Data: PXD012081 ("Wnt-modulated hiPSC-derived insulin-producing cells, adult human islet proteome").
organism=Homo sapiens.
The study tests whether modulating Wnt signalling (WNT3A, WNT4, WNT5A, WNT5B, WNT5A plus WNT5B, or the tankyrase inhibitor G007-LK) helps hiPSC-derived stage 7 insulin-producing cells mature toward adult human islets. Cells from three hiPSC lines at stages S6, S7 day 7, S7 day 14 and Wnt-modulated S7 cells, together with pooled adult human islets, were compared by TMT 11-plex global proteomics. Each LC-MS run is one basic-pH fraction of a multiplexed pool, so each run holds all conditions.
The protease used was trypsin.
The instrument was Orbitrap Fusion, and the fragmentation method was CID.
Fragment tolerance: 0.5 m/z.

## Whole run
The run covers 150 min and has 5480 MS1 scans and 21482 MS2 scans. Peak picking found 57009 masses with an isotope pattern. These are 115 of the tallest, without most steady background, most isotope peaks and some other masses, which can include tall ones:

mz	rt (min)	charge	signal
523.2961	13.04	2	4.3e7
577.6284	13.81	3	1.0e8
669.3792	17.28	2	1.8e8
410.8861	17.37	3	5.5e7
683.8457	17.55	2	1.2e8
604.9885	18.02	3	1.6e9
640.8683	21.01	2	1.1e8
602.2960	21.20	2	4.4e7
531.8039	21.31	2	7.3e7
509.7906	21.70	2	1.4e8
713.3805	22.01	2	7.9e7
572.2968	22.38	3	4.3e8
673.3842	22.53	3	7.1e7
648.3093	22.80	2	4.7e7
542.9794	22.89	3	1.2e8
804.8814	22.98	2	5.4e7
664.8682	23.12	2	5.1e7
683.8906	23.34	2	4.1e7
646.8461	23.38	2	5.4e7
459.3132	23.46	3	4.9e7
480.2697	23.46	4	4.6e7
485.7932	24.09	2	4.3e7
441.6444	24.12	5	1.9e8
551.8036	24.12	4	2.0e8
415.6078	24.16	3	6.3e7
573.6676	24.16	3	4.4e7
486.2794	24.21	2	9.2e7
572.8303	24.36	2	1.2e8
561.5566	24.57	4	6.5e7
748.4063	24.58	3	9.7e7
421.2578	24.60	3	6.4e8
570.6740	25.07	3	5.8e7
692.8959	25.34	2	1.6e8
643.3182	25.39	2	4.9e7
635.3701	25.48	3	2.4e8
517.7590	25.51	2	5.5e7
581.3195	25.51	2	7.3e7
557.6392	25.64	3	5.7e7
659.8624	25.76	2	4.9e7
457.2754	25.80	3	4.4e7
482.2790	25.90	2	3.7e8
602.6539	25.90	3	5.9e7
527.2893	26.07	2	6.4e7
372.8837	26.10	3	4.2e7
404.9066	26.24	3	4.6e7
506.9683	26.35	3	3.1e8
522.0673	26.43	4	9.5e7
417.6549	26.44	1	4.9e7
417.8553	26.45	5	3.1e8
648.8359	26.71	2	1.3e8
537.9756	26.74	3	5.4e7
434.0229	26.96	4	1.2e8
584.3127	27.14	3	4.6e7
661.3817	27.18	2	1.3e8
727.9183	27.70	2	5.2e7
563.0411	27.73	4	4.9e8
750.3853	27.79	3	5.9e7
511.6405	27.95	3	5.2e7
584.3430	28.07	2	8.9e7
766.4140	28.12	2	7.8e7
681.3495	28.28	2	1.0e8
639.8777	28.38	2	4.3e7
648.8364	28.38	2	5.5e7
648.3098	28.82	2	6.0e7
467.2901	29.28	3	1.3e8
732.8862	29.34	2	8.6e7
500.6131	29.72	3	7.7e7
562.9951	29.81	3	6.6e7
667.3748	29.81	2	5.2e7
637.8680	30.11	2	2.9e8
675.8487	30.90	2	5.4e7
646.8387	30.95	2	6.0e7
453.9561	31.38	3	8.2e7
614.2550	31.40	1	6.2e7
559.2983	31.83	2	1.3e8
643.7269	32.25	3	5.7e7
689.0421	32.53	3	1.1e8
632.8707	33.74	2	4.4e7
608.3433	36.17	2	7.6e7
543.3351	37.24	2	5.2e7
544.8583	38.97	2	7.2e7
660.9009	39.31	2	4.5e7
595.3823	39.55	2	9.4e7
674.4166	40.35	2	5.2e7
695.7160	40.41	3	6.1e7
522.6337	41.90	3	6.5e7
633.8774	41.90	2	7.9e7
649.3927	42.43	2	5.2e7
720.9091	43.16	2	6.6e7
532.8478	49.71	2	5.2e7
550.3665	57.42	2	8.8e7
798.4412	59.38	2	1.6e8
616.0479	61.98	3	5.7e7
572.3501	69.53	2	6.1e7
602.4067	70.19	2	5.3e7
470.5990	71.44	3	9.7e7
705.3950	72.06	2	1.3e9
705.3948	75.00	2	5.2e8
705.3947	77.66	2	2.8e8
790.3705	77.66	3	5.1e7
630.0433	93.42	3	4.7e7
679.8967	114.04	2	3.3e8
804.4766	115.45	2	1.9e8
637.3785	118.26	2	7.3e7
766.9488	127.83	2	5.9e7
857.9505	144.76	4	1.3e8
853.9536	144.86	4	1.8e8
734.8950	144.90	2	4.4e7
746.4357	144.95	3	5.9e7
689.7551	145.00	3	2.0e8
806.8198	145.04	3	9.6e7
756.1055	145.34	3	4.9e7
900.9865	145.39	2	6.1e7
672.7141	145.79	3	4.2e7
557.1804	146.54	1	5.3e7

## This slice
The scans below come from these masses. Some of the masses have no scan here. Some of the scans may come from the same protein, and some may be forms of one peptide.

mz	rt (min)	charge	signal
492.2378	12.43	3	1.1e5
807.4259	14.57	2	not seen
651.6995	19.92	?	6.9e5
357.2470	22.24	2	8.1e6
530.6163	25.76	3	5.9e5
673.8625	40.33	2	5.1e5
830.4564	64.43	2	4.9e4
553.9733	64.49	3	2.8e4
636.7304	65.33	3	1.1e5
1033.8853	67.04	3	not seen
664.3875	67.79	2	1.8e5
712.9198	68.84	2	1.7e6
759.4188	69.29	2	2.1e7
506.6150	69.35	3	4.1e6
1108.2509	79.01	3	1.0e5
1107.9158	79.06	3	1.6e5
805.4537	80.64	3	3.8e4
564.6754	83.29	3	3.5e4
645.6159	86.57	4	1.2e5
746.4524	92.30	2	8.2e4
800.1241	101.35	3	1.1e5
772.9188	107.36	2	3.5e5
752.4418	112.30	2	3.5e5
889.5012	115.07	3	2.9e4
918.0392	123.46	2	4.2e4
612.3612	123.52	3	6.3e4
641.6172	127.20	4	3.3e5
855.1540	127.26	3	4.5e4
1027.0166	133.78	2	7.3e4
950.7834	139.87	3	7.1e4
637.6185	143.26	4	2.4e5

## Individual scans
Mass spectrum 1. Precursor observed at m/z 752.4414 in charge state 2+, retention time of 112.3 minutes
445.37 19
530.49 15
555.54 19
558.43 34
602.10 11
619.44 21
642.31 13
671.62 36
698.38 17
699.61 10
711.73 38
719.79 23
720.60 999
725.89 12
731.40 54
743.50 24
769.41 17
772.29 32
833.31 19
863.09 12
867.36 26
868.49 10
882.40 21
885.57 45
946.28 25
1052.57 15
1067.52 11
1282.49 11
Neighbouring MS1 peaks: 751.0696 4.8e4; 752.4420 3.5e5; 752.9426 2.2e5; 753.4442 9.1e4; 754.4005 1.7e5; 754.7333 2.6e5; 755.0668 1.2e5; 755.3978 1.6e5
Matches:
- (tmt)-SAGILTLPIM(ox)SR (confidence 0.90)
Marked peaks: 619.44 y5 | 558.43 b4 | 671.62 b5 | 772.29 b6 | 885.57 b7 | 743.50 precursor-H2O++

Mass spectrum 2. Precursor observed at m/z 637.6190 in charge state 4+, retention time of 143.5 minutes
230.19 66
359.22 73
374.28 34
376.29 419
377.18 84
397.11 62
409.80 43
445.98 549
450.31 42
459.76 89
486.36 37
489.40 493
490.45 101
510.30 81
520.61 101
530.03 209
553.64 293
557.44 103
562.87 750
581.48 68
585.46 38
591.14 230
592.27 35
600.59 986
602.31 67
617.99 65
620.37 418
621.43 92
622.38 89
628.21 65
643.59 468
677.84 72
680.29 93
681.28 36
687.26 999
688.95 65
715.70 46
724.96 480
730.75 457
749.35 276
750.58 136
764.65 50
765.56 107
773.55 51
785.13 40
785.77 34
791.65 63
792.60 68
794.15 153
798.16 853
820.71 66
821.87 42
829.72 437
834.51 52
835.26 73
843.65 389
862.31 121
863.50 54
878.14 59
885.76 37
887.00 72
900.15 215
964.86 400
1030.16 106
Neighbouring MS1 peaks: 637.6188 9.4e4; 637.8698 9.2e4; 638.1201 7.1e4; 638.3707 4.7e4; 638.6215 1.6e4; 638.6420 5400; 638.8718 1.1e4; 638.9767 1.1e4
Matches:
- (tmt)-EMREDEK(tmt)PLVLEMLK(tmt) (confidence 0.99)
Marked peaks: 376.29 y1 | 489.40 y2 | 620.37 y3 | 749.35 y4 | 829.72 y10++ | 553.64 y10+++ | 887.00 y11++ | 730.75 y14+++ | 445.98 b5++ | 688.95 b7++ | 459.76 b7+++ | 794.15 b9++ | 843.65 b10++ | 562.87 b10+++ | 900.15 b11++ | 600.59 b11+++ | 964.86 b12++ | 643.59 b12+++ | 724.96 b14+++ | 602.31 y3-H2O | 510.30 b6++ or y9+++ | 680.29 b7-NH3++ or b7-H2O++ | 862.31 y5 or a5 | 377.18 y1 iso1 | 490.45 y2 iso1 | 621.43 y3 iso1

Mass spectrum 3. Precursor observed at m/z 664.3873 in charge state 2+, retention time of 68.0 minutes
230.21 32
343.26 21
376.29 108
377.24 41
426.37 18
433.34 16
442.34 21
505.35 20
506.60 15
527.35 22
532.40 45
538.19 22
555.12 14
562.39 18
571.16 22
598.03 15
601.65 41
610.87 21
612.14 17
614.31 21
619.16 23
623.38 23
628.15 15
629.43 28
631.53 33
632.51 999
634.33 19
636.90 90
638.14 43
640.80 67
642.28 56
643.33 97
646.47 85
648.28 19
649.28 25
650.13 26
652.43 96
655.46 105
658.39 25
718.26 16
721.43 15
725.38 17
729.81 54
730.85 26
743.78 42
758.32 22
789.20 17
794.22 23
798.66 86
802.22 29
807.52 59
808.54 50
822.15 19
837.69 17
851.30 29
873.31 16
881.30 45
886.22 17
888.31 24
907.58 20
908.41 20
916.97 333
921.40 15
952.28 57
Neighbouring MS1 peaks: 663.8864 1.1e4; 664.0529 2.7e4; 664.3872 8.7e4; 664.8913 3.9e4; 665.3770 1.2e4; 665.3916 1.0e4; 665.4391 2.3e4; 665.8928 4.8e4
Matches:
- (tmt)-LVTM(ox)FDK(tmt) (confidence 0.90)
Marked peaks: 376.29 y1 | 343.26 b1 | 442.34 b2 | 952.28 b6 | 655.46 precursor-H2O++

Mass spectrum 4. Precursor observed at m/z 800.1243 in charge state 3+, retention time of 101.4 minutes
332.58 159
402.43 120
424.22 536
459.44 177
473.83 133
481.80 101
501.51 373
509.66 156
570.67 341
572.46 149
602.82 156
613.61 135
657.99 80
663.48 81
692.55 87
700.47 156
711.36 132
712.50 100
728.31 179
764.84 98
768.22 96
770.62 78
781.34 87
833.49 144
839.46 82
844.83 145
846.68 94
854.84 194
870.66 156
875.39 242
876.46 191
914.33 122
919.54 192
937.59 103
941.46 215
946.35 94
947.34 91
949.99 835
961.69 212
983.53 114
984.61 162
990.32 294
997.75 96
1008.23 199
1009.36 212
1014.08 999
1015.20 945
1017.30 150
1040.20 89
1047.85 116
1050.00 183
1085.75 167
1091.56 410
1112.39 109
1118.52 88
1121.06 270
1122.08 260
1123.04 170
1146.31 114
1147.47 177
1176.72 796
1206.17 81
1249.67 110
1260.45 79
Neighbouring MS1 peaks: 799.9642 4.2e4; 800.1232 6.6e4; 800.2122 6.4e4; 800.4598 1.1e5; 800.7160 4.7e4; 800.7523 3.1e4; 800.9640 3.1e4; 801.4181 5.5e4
Matches:
- (tmt)-ATVPLQSNVIEAAPDMK(tmt)R (confidence 0.99)
Marked peaks: 663.48 y3 | 875.39 y5 | 946.35 y6 | 473.83 y6++ | 844.83 y13++ | 949.99 y15++ | 1050.00 y17++ | 402.43 b2 | 501.51 b3 | 711.36 b5 | 839.46 b6 | 570.67 b9++

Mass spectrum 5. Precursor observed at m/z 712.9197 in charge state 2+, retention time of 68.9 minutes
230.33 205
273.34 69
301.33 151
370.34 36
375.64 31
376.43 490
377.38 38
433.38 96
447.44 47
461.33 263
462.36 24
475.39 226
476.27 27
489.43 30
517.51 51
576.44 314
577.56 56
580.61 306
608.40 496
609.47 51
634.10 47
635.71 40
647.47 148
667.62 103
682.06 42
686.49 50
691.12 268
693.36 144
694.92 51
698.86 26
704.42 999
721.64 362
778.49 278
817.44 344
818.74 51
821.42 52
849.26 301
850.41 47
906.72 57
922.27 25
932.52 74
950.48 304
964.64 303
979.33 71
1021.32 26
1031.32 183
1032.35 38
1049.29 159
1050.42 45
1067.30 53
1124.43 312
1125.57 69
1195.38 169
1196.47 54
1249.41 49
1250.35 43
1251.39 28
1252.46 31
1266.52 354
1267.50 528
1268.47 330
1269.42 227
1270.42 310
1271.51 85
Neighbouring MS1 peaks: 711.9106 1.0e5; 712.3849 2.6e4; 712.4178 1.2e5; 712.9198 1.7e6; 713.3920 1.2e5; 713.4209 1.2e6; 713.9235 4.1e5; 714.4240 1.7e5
Matches:
- (tmt)-AC(cam)FLGATVK(tmt) (confidence 0.99)
Marked peaks: 376.43 y1 | 475.39 y2 | 576.44 y3 | 647.47 y4 | 817.44 y6 | 964.64 y7 | 1124.43 y8 | 301.33 b1 | 461.33 b2 | 608.40 b3 | 721.64 b4 | 778.49 b5 | 849.26 b6 | 950.48 b7 | 686.49 y5-H2O | 932.52 b7-H2O | 273.34 a1 | 433.38 a2 | 693.36 a4 | 821.42 a6 | 377.38 y1 iso1 | 462.36 b2 iso1 | 476.27 y2 iso1 | 577.56 y3 iso1 | 609.47 b3 iso1 | 850.41 b6 iso1 | 1125.57 y8 iso1

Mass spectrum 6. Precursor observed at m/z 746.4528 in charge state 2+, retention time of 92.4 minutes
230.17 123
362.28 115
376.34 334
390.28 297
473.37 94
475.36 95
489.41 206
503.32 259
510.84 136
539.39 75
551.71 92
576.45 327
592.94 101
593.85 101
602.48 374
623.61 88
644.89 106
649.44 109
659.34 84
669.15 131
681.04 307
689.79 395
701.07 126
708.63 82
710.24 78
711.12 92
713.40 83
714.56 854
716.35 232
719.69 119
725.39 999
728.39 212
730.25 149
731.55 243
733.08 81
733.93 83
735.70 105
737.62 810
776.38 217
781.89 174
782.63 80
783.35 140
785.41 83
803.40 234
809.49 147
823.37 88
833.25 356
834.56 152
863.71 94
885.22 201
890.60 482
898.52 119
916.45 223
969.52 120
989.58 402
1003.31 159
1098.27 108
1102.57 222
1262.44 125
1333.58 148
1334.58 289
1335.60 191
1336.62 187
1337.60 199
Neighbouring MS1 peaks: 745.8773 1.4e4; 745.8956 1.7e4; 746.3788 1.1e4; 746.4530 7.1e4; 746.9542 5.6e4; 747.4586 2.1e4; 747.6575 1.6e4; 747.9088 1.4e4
Matches:
- (tmt)-C(cam)IVNSISLK(tmt) (confidence 0.99)
Marked peaks: 376.34 y1 | 489.41 y2 | 576.45 y3 | 689.79 y4 | 776.38 y5 | 890.60 y6 | 989.58 y7 | 1102.57 y8 | 390.28 b1 | 503.32 b2 | 602.48 b3 | 716.35 b4 | 803.40 b5 | 916.45 b6 | 785.41 b5-H2O | 898.52 b6-H2O | 362.28 a1 | 475.36 a2 | 737.62 precursor-H2O++

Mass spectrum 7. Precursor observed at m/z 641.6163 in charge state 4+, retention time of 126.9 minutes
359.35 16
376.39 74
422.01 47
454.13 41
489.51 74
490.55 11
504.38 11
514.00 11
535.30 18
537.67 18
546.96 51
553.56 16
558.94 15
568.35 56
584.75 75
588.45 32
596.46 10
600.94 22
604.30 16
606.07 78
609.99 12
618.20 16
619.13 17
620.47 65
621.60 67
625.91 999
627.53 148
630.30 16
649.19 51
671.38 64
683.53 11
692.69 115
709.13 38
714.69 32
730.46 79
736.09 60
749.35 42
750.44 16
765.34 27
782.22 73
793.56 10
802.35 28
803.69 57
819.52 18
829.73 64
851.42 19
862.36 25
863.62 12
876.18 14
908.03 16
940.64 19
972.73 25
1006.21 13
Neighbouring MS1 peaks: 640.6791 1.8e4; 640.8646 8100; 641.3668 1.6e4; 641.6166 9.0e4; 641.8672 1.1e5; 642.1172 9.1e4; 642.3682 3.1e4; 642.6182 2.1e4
Against scan 2, this peptide measures about 15.99 Da heavier. The peaks in common include that scan's y1, y2, y3 and y10++. Shifted by that mass, divided by the ion's charge: that scan's b12++ to 972.73.
Matches:
- (tmt)-EM(ox)REDEK(tmt)PLVLEMLK(tmt) (confidence 0.99)
Marked peaks: 376.39 y1 | 489.51 y2 | 620.47 y3 | 765.34 y9++ | 829.73 y10++ | 972.73 b12++ | 692.69 b13+++ | 490.55 y2 iso1

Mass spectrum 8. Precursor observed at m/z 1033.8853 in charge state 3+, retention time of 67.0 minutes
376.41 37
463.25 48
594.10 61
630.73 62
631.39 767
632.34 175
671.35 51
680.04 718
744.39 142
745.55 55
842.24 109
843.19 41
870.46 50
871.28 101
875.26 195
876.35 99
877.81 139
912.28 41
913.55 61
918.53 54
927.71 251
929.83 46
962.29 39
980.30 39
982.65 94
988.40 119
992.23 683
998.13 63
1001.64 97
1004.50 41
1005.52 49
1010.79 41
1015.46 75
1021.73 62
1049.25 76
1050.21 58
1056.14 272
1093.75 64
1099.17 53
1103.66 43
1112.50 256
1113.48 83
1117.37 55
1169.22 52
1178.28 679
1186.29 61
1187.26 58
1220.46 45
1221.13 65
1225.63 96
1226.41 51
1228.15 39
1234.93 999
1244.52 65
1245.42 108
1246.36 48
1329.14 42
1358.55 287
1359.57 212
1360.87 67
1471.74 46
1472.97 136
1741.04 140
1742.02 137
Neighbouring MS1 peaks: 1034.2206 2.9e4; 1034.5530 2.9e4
Matches:
- (tmt)-GRPAPGFHHGDGPGNAVQEIMIPASK(tmt) with an M+1 precursor (confidence 0.98)
Marked peaks: 463.25 y2 | 631.39 y4 | 744.39 y5 | 875.26 y6 | 988.40 y7 | 1117.37 y8 | 1245.42 y9 | 1741.04 y15 | 871.28 y15++ | 1244.52 y22++ | 912.28 b7 | 1358.55 b11 | 680.04 b11++ | 877.81 b16++ | 927.71 b17++ | 1056.14 b19++ | 1112.50 b20++ | 1178.28 b21++ | 1234.93 b22++ | 918.53 b17-H2O++ | 982.65 b18-H2O++ | 842.24 b15++ or y14++ | 1225.63 b10-H2O or b22-H2O++ | 632.34 y4 iso1 | 745.55 y5 iso1 | 876.35 y6 iso1 | 1246.36 y9 iso1 | 1359.57 b11 iso1 | 1742.02 y15 iso1

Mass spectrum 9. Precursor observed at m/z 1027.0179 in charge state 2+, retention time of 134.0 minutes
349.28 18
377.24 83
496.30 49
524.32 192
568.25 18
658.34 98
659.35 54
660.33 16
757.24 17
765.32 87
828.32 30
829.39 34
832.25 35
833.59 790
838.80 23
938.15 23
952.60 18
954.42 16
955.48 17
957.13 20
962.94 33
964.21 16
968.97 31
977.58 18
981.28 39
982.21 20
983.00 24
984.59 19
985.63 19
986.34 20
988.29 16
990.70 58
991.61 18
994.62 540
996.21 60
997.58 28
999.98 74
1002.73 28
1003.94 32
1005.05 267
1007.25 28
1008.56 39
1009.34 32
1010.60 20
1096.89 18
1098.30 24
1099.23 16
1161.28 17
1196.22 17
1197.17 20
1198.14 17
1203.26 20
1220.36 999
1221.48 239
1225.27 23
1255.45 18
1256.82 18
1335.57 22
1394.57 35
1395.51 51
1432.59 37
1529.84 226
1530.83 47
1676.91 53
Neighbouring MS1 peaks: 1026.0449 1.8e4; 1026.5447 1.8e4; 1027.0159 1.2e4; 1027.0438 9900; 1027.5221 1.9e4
Matches:
- (tmt)-FFPPDPGQLQEEYTR (confidence 0.99)
Marked peaks: 568.25 y4 | 1220.36 y10 | 1335.57 y11 | 1432.59 y12 | 1529.84 y13 | 765.32 y13++ | 1676.91 y14 | 377.24 b1 | 524.32 b2 | 833.59 b5 | 496.30 a2 | 1221.48 y10 iso1 | 1530.83 y13 iso1

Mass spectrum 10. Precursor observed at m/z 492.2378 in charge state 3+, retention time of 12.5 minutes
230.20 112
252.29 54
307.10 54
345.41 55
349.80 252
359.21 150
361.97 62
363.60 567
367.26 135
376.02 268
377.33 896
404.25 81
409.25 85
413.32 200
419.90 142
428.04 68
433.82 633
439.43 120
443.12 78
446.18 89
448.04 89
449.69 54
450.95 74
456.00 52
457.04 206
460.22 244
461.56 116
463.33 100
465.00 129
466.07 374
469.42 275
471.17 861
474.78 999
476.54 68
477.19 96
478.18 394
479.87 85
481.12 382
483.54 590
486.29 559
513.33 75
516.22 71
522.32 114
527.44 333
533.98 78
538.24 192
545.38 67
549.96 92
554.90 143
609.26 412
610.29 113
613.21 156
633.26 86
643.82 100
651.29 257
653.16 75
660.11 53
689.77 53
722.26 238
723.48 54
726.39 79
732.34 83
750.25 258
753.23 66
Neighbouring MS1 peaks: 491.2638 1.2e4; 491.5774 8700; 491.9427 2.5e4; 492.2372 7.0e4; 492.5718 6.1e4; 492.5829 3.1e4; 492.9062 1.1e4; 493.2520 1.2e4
Matches:
- (tmt)-HC(cam)PELAEM(ox)SR (confidence 0.99)
Marked peaks: 409.25 y3 | 538.24 y4 | 609.26 y5 | 722.26 y6 | 361.97 y6++ | 474.78 y8++ | 554.90 y9++ | 367.26 b1 | 527.44 b2 | 753.23 b4 | 377.33 b4++ | 433.82 b5++ | 469.42 b6++ | 533.98 b7++ | 486.29 precursor-H2O+++ | 610.29 y5 iso1

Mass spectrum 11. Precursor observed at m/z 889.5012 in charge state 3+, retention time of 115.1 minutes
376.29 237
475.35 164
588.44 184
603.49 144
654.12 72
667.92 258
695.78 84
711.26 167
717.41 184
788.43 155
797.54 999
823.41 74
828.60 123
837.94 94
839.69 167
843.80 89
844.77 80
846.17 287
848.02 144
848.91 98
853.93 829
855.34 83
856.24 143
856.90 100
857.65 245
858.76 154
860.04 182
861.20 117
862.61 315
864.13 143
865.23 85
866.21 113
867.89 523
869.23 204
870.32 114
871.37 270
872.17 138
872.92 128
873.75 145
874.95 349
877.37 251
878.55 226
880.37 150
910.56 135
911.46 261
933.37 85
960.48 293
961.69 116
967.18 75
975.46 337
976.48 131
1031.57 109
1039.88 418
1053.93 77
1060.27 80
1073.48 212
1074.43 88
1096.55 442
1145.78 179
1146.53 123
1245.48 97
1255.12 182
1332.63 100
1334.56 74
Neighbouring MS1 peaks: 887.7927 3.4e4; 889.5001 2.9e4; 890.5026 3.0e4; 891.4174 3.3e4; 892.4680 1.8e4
Matches:
- (tmt)-K(tmt)LFETQESGDLNEELVK(tmt) (confidence 0.99)
Marked peaks: 376.29 y1 | 475.35 y2 | 588.44 y3 | 717.41 y4 | 960.48 y6 | 1073.48 y7 | 1245.48 y9 | 1332.63 y10 | 846.17 y13++ | 910.56 y14++ | 603.49 b6++ | 1334.56 b7 | 667.92 b7++ | 711.26 b8++ | 797.54 b10++ | 853.93 b11++ | 911.46 b12++ | 975.46 b13++ | 1039.88 b14++ | 1096.55 b15++ | 788.43 b10-H2O++ | 1074.43 y7 iso1

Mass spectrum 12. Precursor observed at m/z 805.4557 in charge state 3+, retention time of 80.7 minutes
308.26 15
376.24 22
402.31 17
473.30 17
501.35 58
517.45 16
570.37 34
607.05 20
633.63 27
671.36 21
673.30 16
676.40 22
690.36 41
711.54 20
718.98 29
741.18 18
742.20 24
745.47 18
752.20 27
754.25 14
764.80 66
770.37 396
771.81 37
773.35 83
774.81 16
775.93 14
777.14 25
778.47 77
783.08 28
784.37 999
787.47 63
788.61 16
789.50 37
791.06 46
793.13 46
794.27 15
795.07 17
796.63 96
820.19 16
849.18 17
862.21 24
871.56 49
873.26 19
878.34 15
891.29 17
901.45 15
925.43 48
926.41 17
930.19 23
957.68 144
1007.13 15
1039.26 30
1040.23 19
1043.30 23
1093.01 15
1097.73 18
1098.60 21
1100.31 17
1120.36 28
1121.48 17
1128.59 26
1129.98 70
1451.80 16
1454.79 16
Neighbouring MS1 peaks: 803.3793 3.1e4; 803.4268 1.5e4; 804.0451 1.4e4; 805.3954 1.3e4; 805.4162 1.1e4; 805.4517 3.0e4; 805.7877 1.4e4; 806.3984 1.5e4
Matches:
- (tmt)-ATVPLQSNVIEAAPDM(ox)K(tmt)R (confidence 0.90)
Marked peaks: 957.68 y15++ | 501.35 b3

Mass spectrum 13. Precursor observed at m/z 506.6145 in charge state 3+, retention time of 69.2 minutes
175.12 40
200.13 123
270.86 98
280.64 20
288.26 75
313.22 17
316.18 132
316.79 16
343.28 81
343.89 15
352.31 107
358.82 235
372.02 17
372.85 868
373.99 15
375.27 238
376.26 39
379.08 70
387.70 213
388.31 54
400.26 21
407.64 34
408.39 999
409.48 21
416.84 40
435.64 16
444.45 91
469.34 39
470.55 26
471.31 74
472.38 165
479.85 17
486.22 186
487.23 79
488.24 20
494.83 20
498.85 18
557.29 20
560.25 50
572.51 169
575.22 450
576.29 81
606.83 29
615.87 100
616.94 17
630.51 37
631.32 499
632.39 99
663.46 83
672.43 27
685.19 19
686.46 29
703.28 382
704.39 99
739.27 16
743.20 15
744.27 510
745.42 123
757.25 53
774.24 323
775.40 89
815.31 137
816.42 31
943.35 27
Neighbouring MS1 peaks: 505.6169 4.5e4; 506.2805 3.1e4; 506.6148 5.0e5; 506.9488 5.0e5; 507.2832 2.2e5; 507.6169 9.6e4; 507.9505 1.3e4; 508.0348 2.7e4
Matches:
- (tmt)-GLC(cam)AIAQAESLR (confidence 0.98)
Marked peaks: 175.12 y1 | 375.27 y3 | 575.22 y5 | 703.28 y6 | 352.31 y6++ | 774.24 y7 | 387.70 y7++ | 444.45 y8++ | 400.26 b2 | 560.25 b3 | 631.32 b4 | 316.18 b4++ | 744.27 b5 | 372.85 b5++ | 815.31 b6 | 408.39 b6++ | 943.35 b7 | 472.38 b7++ | 572.51 b9++ | 615.87 b10++ | 672.43 b11++ | 486.22 y4-H2O | 343.28 y6-H2O++ | 757.25 y7-NH3 | 606.83 b10-H2O++ | 663.46 b11-H2O++ | 376.26 y3 iso1 | 576.29 y5 iso1 | 632.39 b4 iso1 | 704.39 y6 iso1 | 745.42 b5 iso1 | 775.40 y7 iso1 | 816.42 b6 iso1

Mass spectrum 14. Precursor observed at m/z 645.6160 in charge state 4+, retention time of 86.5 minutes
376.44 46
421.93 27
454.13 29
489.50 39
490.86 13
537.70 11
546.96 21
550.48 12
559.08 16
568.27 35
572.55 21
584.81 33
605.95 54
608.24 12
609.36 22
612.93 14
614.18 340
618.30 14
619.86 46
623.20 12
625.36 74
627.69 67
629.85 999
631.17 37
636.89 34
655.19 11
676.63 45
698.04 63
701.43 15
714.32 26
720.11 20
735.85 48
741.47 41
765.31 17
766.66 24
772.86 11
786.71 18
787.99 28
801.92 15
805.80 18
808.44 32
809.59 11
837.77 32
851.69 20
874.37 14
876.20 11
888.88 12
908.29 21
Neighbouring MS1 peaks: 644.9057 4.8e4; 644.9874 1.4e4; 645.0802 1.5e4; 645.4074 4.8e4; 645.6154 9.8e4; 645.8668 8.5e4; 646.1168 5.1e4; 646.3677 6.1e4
Matches:
- (tmt)-EM(ox)REDEK(tmt)PLVLEM(ox)LK(tmt) (confidence 0.99)
Marked peaks: 376.44 y1 | 837.77 y10++ | 908.29 b11++

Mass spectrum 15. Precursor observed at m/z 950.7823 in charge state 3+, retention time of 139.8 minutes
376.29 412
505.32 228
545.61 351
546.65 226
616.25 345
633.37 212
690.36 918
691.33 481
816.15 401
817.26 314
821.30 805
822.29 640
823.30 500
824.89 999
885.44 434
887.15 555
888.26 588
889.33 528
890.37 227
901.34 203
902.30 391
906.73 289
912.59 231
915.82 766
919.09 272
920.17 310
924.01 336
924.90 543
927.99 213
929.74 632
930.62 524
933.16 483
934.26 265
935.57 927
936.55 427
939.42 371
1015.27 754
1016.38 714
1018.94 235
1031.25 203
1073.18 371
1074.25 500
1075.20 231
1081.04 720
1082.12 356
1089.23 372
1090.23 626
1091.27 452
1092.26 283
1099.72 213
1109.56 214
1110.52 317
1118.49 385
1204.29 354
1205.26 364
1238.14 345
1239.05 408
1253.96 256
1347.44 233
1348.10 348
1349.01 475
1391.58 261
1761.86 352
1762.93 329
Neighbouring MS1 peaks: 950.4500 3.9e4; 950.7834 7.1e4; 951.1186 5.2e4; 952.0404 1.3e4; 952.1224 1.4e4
Matches: no reliable match

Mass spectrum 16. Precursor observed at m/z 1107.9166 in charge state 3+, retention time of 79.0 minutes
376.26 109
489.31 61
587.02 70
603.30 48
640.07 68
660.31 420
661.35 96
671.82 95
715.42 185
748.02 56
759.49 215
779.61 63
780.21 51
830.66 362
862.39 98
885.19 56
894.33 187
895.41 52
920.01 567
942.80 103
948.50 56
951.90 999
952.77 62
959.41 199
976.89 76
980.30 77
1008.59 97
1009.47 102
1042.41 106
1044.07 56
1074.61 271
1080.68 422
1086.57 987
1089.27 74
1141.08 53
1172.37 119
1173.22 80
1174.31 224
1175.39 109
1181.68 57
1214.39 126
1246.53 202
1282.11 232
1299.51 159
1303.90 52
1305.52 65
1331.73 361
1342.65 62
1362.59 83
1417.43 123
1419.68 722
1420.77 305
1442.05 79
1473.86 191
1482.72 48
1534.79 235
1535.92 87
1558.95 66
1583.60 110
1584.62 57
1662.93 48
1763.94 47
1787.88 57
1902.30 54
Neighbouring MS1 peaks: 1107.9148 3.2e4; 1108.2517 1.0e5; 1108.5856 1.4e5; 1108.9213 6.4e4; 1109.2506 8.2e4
Matches:
- (tmt)-QK(tmt)PM(ox)NVGLSETQN(deam)GGMSQEAVGNIK(tmt) (confidence 0.75)
- (tmt)-QK(tmt)P(ox)MNVGLSETQN(deam)GGMSQEAVGNIK(tmt) (confidence 0.20)
Positional isomers that this scan does not fully resolve.
Marked peaks (best match): 376.26 y1 | 489.31 y2 | 603.30 y3 | 660.31 y4 | 759.49 y5 | 1174.31 y9 | 1305.52 y10 | 1362.59 y11 | 1419.68 y12 | 1534.79 y13 | 1662.93 y14 | 1763.94 y15 | 1303.90 y23++ | 1482.72 y24++ | 715.42 b2 | 1172.37 b6 | 587.02 b6++ | 1342.65 b8 | 671.82 b8++ | 1558.95 b10 | 1787.88 b12 | 894.33 b12++ | 951.90 b13++ | 980.30 b14++ | 1009.47 b15++ | 1074.61 b16++ | 1282.11 b20++ | 1331.73 b21++ | 1417.43 b23++ | 830.66 y6 or b11++ | 959.41 y7 or b4 | 1246.53 b19++ or y22-H2O++ | 1473.86 b24++ or y24-H2O++ | 661.35 y4 iso1 | 1173.22 b6 iso1 | 1175.39 y9 iso1 | 1420.77 y12 iso1 | 1535.92 y13 iso1

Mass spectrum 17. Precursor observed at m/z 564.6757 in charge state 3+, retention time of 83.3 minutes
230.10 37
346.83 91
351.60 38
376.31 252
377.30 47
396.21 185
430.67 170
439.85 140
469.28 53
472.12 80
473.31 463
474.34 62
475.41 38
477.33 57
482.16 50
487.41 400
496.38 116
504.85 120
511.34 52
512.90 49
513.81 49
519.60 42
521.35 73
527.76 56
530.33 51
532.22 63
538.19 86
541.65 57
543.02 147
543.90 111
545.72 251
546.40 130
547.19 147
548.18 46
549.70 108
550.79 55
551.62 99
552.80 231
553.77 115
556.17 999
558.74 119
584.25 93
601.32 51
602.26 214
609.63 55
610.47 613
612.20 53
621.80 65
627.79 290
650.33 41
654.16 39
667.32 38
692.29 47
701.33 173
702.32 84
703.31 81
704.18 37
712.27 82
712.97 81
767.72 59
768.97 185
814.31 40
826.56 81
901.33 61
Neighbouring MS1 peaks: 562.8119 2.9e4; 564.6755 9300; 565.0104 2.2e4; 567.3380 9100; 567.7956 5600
Matches:
- (tmt)-LPDHVSIVEPK(tmt) (confidence 0.99)
Marked peaks: 376.31 y1 | 473.31 y2 | 602.26 y3 | 701.33 y4 | 814.31 y5 | 901.33 y6 | 692.29 b4 | 346.83 b4++ | 396.21 b5++ | 439.85 b6++ | 496.38 b7++ | 545.72 b8++ | 610.47 b9++ | 584.25 y3-H2O | 430.67 b6-H2O++ | 487.41 b7-H2O++ | 558.74 precursor-H2O+++ | 377.30 y1 iso1 | 474.34 y2 iso1 | 702.32 y4 iso1

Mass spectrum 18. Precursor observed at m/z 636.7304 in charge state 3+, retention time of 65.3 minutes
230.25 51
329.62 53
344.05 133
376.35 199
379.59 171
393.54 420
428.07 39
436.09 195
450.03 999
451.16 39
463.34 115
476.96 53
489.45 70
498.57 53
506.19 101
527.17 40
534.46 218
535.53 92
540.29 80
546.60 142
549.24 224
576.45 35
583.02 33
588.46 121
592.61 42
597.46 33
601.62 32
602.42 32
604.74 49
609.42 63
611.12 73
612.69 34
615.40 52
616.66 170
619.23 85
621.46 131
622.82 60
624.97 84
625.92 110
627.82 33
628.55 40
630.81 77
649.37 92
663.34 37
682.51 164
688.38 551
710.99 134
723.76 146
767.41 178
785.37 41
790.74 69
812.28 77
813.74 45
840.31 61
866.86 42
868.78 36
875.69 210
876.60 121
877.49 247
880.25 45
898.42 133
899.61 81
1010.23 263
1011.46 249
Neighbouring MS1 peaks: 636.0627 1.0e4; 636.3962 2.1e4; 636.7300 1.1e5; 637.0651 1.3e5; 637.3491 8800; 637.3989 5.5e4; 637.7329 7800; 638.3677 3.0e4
Matches:
- (tmt)-VK(tmt)VLPTYDASK(tmt) (confidence 0.99)
Marked peaks: 376.35 y1 | 463.34 y2 | 534.46 y3 | 649.37 y4 | 506.19 y7++ | 790.74 y10++ | 344.05 b2++ | 393.54 b3++ | 450.03 b4++ | 498.57 b5++ | 549.24 b6++ | 688.38 b8++ | 723.76 b9++ | 621.46 b7-H2O++ | 767.41 b10++ or b3-H2O | 535.53 y3 iso1

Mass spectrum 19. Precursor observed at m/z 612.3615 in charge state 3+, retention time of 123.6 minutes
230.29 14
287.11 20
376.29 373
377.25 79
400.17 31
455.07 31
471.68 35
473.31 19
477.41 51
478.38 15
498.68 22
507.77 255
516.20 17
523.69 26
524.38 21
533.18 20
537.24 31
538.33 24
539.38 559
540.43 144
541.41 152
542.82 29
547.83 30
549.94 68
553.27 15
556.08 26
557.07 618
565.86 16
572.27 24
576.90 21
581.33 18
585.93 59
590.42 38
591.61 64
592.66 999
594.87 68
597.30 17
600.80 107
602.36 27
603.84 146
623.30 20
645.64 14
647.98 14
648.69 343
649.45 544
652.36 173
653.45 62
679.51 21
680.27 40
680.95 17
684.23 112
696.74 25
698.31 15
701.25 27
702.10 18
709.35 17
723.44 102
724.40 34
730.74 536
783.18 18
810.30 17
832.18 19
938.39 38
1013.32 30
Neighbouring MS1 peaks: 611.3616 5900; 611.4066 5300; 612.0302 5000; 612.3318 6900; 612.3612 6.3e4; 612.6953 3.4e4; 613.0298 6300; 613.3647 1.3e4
Matches:
- (tmt)-QVQLEDAVALYK(tmt) (confidence 0.99)
Marked peaks: 376.29 y1 | 539.38 y2 | 652.36 y3 | 723.44 y4 | 507.77 b7++ | 557.07 b8++ | 592.66 b9++ | 648.69 b10++ | 730.74 b11++ | 547.83 b8-H2O++ | 377.25 y1 iso1 | 540.43 y2 iso1 | 653.45 y3 iso1 | 724.40 y4 iso1

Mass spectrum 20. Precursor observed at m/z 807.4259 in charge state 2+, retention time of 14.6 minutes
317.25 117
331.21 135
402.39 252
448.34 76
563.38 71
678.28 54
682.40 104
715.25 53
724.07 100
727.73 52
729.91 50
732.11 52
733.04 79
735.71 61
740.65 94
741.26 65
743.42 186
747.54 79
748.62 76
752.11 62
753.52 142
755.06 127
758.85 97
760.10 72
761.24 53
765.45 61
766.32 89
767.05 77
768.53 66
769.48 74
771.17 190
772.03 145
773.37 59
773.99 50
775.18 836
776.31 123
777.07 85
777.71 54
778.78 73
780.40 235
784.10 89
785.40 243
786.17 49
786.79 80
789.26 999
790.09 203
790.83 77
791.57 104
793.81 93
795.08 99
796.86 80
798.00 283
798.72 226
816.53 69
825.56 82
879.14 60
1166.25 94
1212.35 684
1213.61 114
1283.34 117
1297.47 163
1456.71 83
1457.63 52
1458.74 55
Matches:
- (tmt)-TAPGPATTQAGDAAR (confidence 0.90)
Marked peaks: 317.25 y3 | 789.26 y8 | 1212.35 y13 | 1283.34 y14 | 331.21 b1 | 724.07 b6 | 825.56 b7 | 1297.47 b12 | 771.17 y8-H2O | 790.09 y8 iso1

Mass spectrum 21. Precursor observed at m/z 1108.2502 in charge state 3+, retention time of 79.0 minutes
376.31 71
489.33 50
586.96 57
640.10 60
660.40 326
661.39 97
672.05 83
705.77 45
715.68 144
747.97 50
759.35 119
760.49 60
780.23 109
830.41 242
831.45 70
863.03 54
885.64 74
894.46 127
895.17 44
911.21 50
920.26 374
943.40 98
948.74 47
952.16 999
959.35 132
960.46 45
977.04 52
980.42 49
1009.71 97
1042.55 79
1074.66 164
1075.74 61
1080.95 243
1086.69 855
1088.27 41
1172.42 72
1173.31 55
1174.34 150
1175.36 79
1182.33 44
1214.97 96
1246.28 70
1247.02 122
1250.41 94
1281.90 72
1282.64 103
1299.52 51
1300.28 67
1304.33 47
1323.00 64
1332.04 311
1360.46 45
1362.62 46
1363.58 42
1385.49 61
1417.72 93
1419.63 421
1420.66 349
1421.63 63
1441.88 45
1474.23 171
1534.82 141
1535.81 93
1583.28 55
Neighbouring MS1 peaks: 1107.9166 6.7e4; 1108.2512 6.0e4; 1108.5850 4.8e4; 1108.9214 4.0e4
Matches:
- (tmt)-QK(tmt)PM(ox)NVGLSETQN(deam)GGMSQEAVGNIK(tmt) with an M+1 precursor (confidence 0.85)
- another sequence or form (confidence 0.15)
Marked peaks: 376.31 y1 | 489.33 y2 | 660.40 y4 | 759.35 y5 | 830.41 y6 | 1174.34 y9 | 1362.62 y11 | 1419.63 y12 | 1534.82 y13 | 1304.33 y23++ | 1172.42 b6 | 586.96 b6++ | 672.05 b8++ | 780.23 b10++ | 894.46 b12++ | 952.16 b13++ | 980.42 b14++ | 1074.66 b16++ | 1332.04 b21++ | 943.40 b13-NH3++ or b13-H2O++ | 959.35 y7 or b4 | 661.39 y4 iso1 | 760.49 y5 iso1 | 831.45 y6 iso1 | 1173.31 b6 iso1 | 1175.36 y9 iso1 | 1363.58 y11 iso1 | 1420.66 y12 iso1 | 1535.81 y13 iso1

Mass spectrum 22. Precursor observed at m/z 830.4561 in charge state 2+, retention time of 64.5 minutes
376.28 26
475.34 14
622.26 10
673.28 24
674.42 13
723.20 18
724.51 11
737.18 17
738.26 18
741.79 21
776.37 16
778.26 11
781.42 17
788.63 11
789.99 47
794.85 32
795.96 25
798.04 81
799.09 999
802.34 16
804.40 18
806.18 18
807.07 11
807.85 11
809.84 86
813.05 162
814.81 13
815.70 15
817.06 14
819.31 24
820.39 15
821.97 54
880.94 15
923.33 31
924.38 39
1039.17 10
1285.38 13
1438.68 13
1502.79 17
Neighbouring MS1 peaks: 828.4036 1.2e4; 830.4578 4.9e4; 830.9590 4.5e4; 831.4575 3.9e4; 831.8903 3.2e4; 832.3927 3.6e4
Matches:
- (tmt)-SASM(ox)DSLTFVK(tmt) (confidence 0.90)
Marked peaks: 376.28 y1 | 923.33 y6 | 819.31 y5-NH3 | 820.39 y5-NH3 iso1

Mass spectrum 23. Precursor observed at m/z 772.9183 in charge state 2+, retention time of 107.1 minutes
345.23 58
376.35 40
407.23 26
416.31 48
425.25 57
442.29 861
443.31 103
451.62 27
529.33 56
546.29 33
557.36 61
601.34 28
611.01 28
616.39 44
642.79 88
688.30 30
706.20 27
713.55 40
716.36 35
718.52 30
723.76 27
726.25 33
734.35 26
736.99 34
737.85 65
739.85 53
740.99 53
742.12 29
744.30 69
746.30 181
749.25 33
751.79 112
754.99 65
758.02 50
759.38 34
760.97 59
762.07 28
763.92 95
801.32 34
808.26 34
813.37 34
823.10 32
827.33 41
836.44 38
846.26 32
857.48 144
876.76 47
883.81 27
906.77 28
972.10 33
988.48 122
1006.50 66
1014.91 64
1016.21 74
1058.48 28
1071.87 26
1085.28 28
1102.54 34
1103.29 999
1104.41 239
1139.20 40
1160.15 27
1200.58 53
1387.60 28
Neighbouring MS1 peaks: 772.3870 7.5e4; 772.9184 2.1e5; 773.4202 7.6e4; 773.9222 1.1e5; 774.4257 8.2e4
Matches:
- (tmt)-DALSQLMN(deam)GPIR (confidence 0.98)
Marked peaks: 442.29 y4 | 557.36 y5 | 688.30 y6 | 801.32 y7 | 1200.58 y11 | 345.23 b1 | 416.31 b2 | 529.33 b3 | 616.39 b4 | 744.30 b5 | 857.48 b6 | 988.48 b7 | 1103.29 b8 | 425.25 y4-NH3 | 726.25 b5-H2O | 716.36 a5 | 763.92 precursor-H2O++ | 443.31 y4 iso1 | 1104.41 b8 iso1

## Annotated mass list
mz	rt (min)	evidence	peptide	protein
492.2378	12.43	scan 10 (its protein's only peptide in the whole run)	(tmt)-HC(cam)PELAEM(ox)SR	HNF4A (rests on one peptide)
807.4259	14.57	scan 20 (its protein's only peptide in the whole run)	(tmt)-TAPGPATTQAGDAAR	SYNGR3 (rests on one peptide)
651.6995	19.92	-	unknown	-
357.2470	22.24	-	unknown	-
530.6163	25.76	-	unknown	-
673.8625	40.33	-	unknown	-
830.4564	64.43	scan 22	(tmt)-SASM(ox)DSLTFVK(tmt)	CRAT
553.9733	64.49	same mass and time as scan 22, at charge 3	(tmt)-SASM(ox)DSLTFVK(tmt)	CRAT
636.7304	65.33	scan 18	(tmt)-VK(tmt)VLPTYDASK(tmt)	FLNB
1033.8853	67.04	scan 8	(tmt)-GRPAPGFHHGDGPGNAVQEIMIPASK(tmt) with an M+1 precursor	FUBP1
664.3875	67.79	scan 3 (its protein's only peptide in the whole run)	(tmt)-LVTM(ox)FDK(tmt)	RIC8A (rests on one peptide)
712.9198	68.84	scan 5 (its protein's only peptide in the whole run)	(tmt)-AC(cam)FLGATVK(tmt)	L2HGDH (rests on one peptide)
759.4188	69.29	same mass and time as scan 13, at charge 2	(tmt)-GLC(cam)AIAQAESLR	RPS3
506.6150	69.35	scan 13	(tmt)-GLC(cam)AIAQAESLR	RPS3
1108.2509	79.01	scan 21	(tmt)-QK(tmt)PM(ox)NVGLSETQN(deam)GGMSQEAVGNIK(tmt) with an M+1 precursor	DDX18
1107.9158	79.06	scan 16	(tmt)-QK(tmt)PM(ox)NVGLSETQN(deam)GGMSQEAVGNIK(tmt) (site uncertain)	DDX18
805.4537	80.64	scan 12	(tmt)-ATVPLQSNVIEAAPDM(ox)K(tmt)R	DNAJC13
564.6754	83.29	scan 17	(tmt)-LPDHVSIVEPK(tmt)	RPS3
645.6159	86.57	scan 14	(tmt)-EM(ox)REDEK(tmt)PLVLEM(ox)LK(tmt)	NAT14
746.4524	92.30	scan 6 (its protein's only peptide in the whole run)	(tmt)-C(cam)IVNSISLK(tmt)	MTR (rests on one peptide)
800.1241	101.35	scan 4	(tmt)-ATVPLQSNVIEAAPDMK(tmt)R	DNAJC13
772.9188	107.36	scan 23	(tmt)-DALSQLMN(deam)GPIR	SCPEP1
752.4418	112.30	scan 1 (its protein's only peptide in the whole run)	(tmt)-SAGILTLPIM(ox)SR	GPCPD1 (rests on one peptide)
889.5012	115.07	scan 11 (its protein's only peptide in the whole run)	(tmt)-K(tmt)LFETQESGDLNEELVK(tmt)	MIB1 (rests on one peptide)
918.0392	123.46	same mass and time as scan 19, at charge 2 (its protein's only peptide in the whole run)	(tmt)-QVQLEDAVALYK(tmt)	RAB20 (rests on one peptide)
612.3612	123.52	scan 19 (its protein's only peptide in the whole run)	(tmt)-QVQLEDAVALYK(tmt)	RAB20 (rests on one peptide)
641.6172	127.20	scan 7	(tmt)-EM(ox)REDEK(tmt)PLVLEMLK(tmt)	NAT14
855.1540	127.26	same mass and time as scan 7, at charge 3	(tmt)-EM(ox)REDEK(tmt)PLVLEMLK(tmt)	NAT14
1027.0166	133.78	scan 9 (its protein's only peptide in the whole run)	(tmt)-FFPPDPGQLQEEYTR	FARP2 (rests on one peptide)
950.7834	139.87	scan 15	unknown	-
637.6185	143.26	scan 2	(tmt)-EMREDEK(tmt)PLVLEMLK(tmt)	NAT14

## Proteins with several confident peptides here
- Scans 13 and 17: 2 peptides of Small ribosomal subunit protein uS3 (RPS3, P23396). These scans cover residues 95-106 and 204-214 of its 243 residues.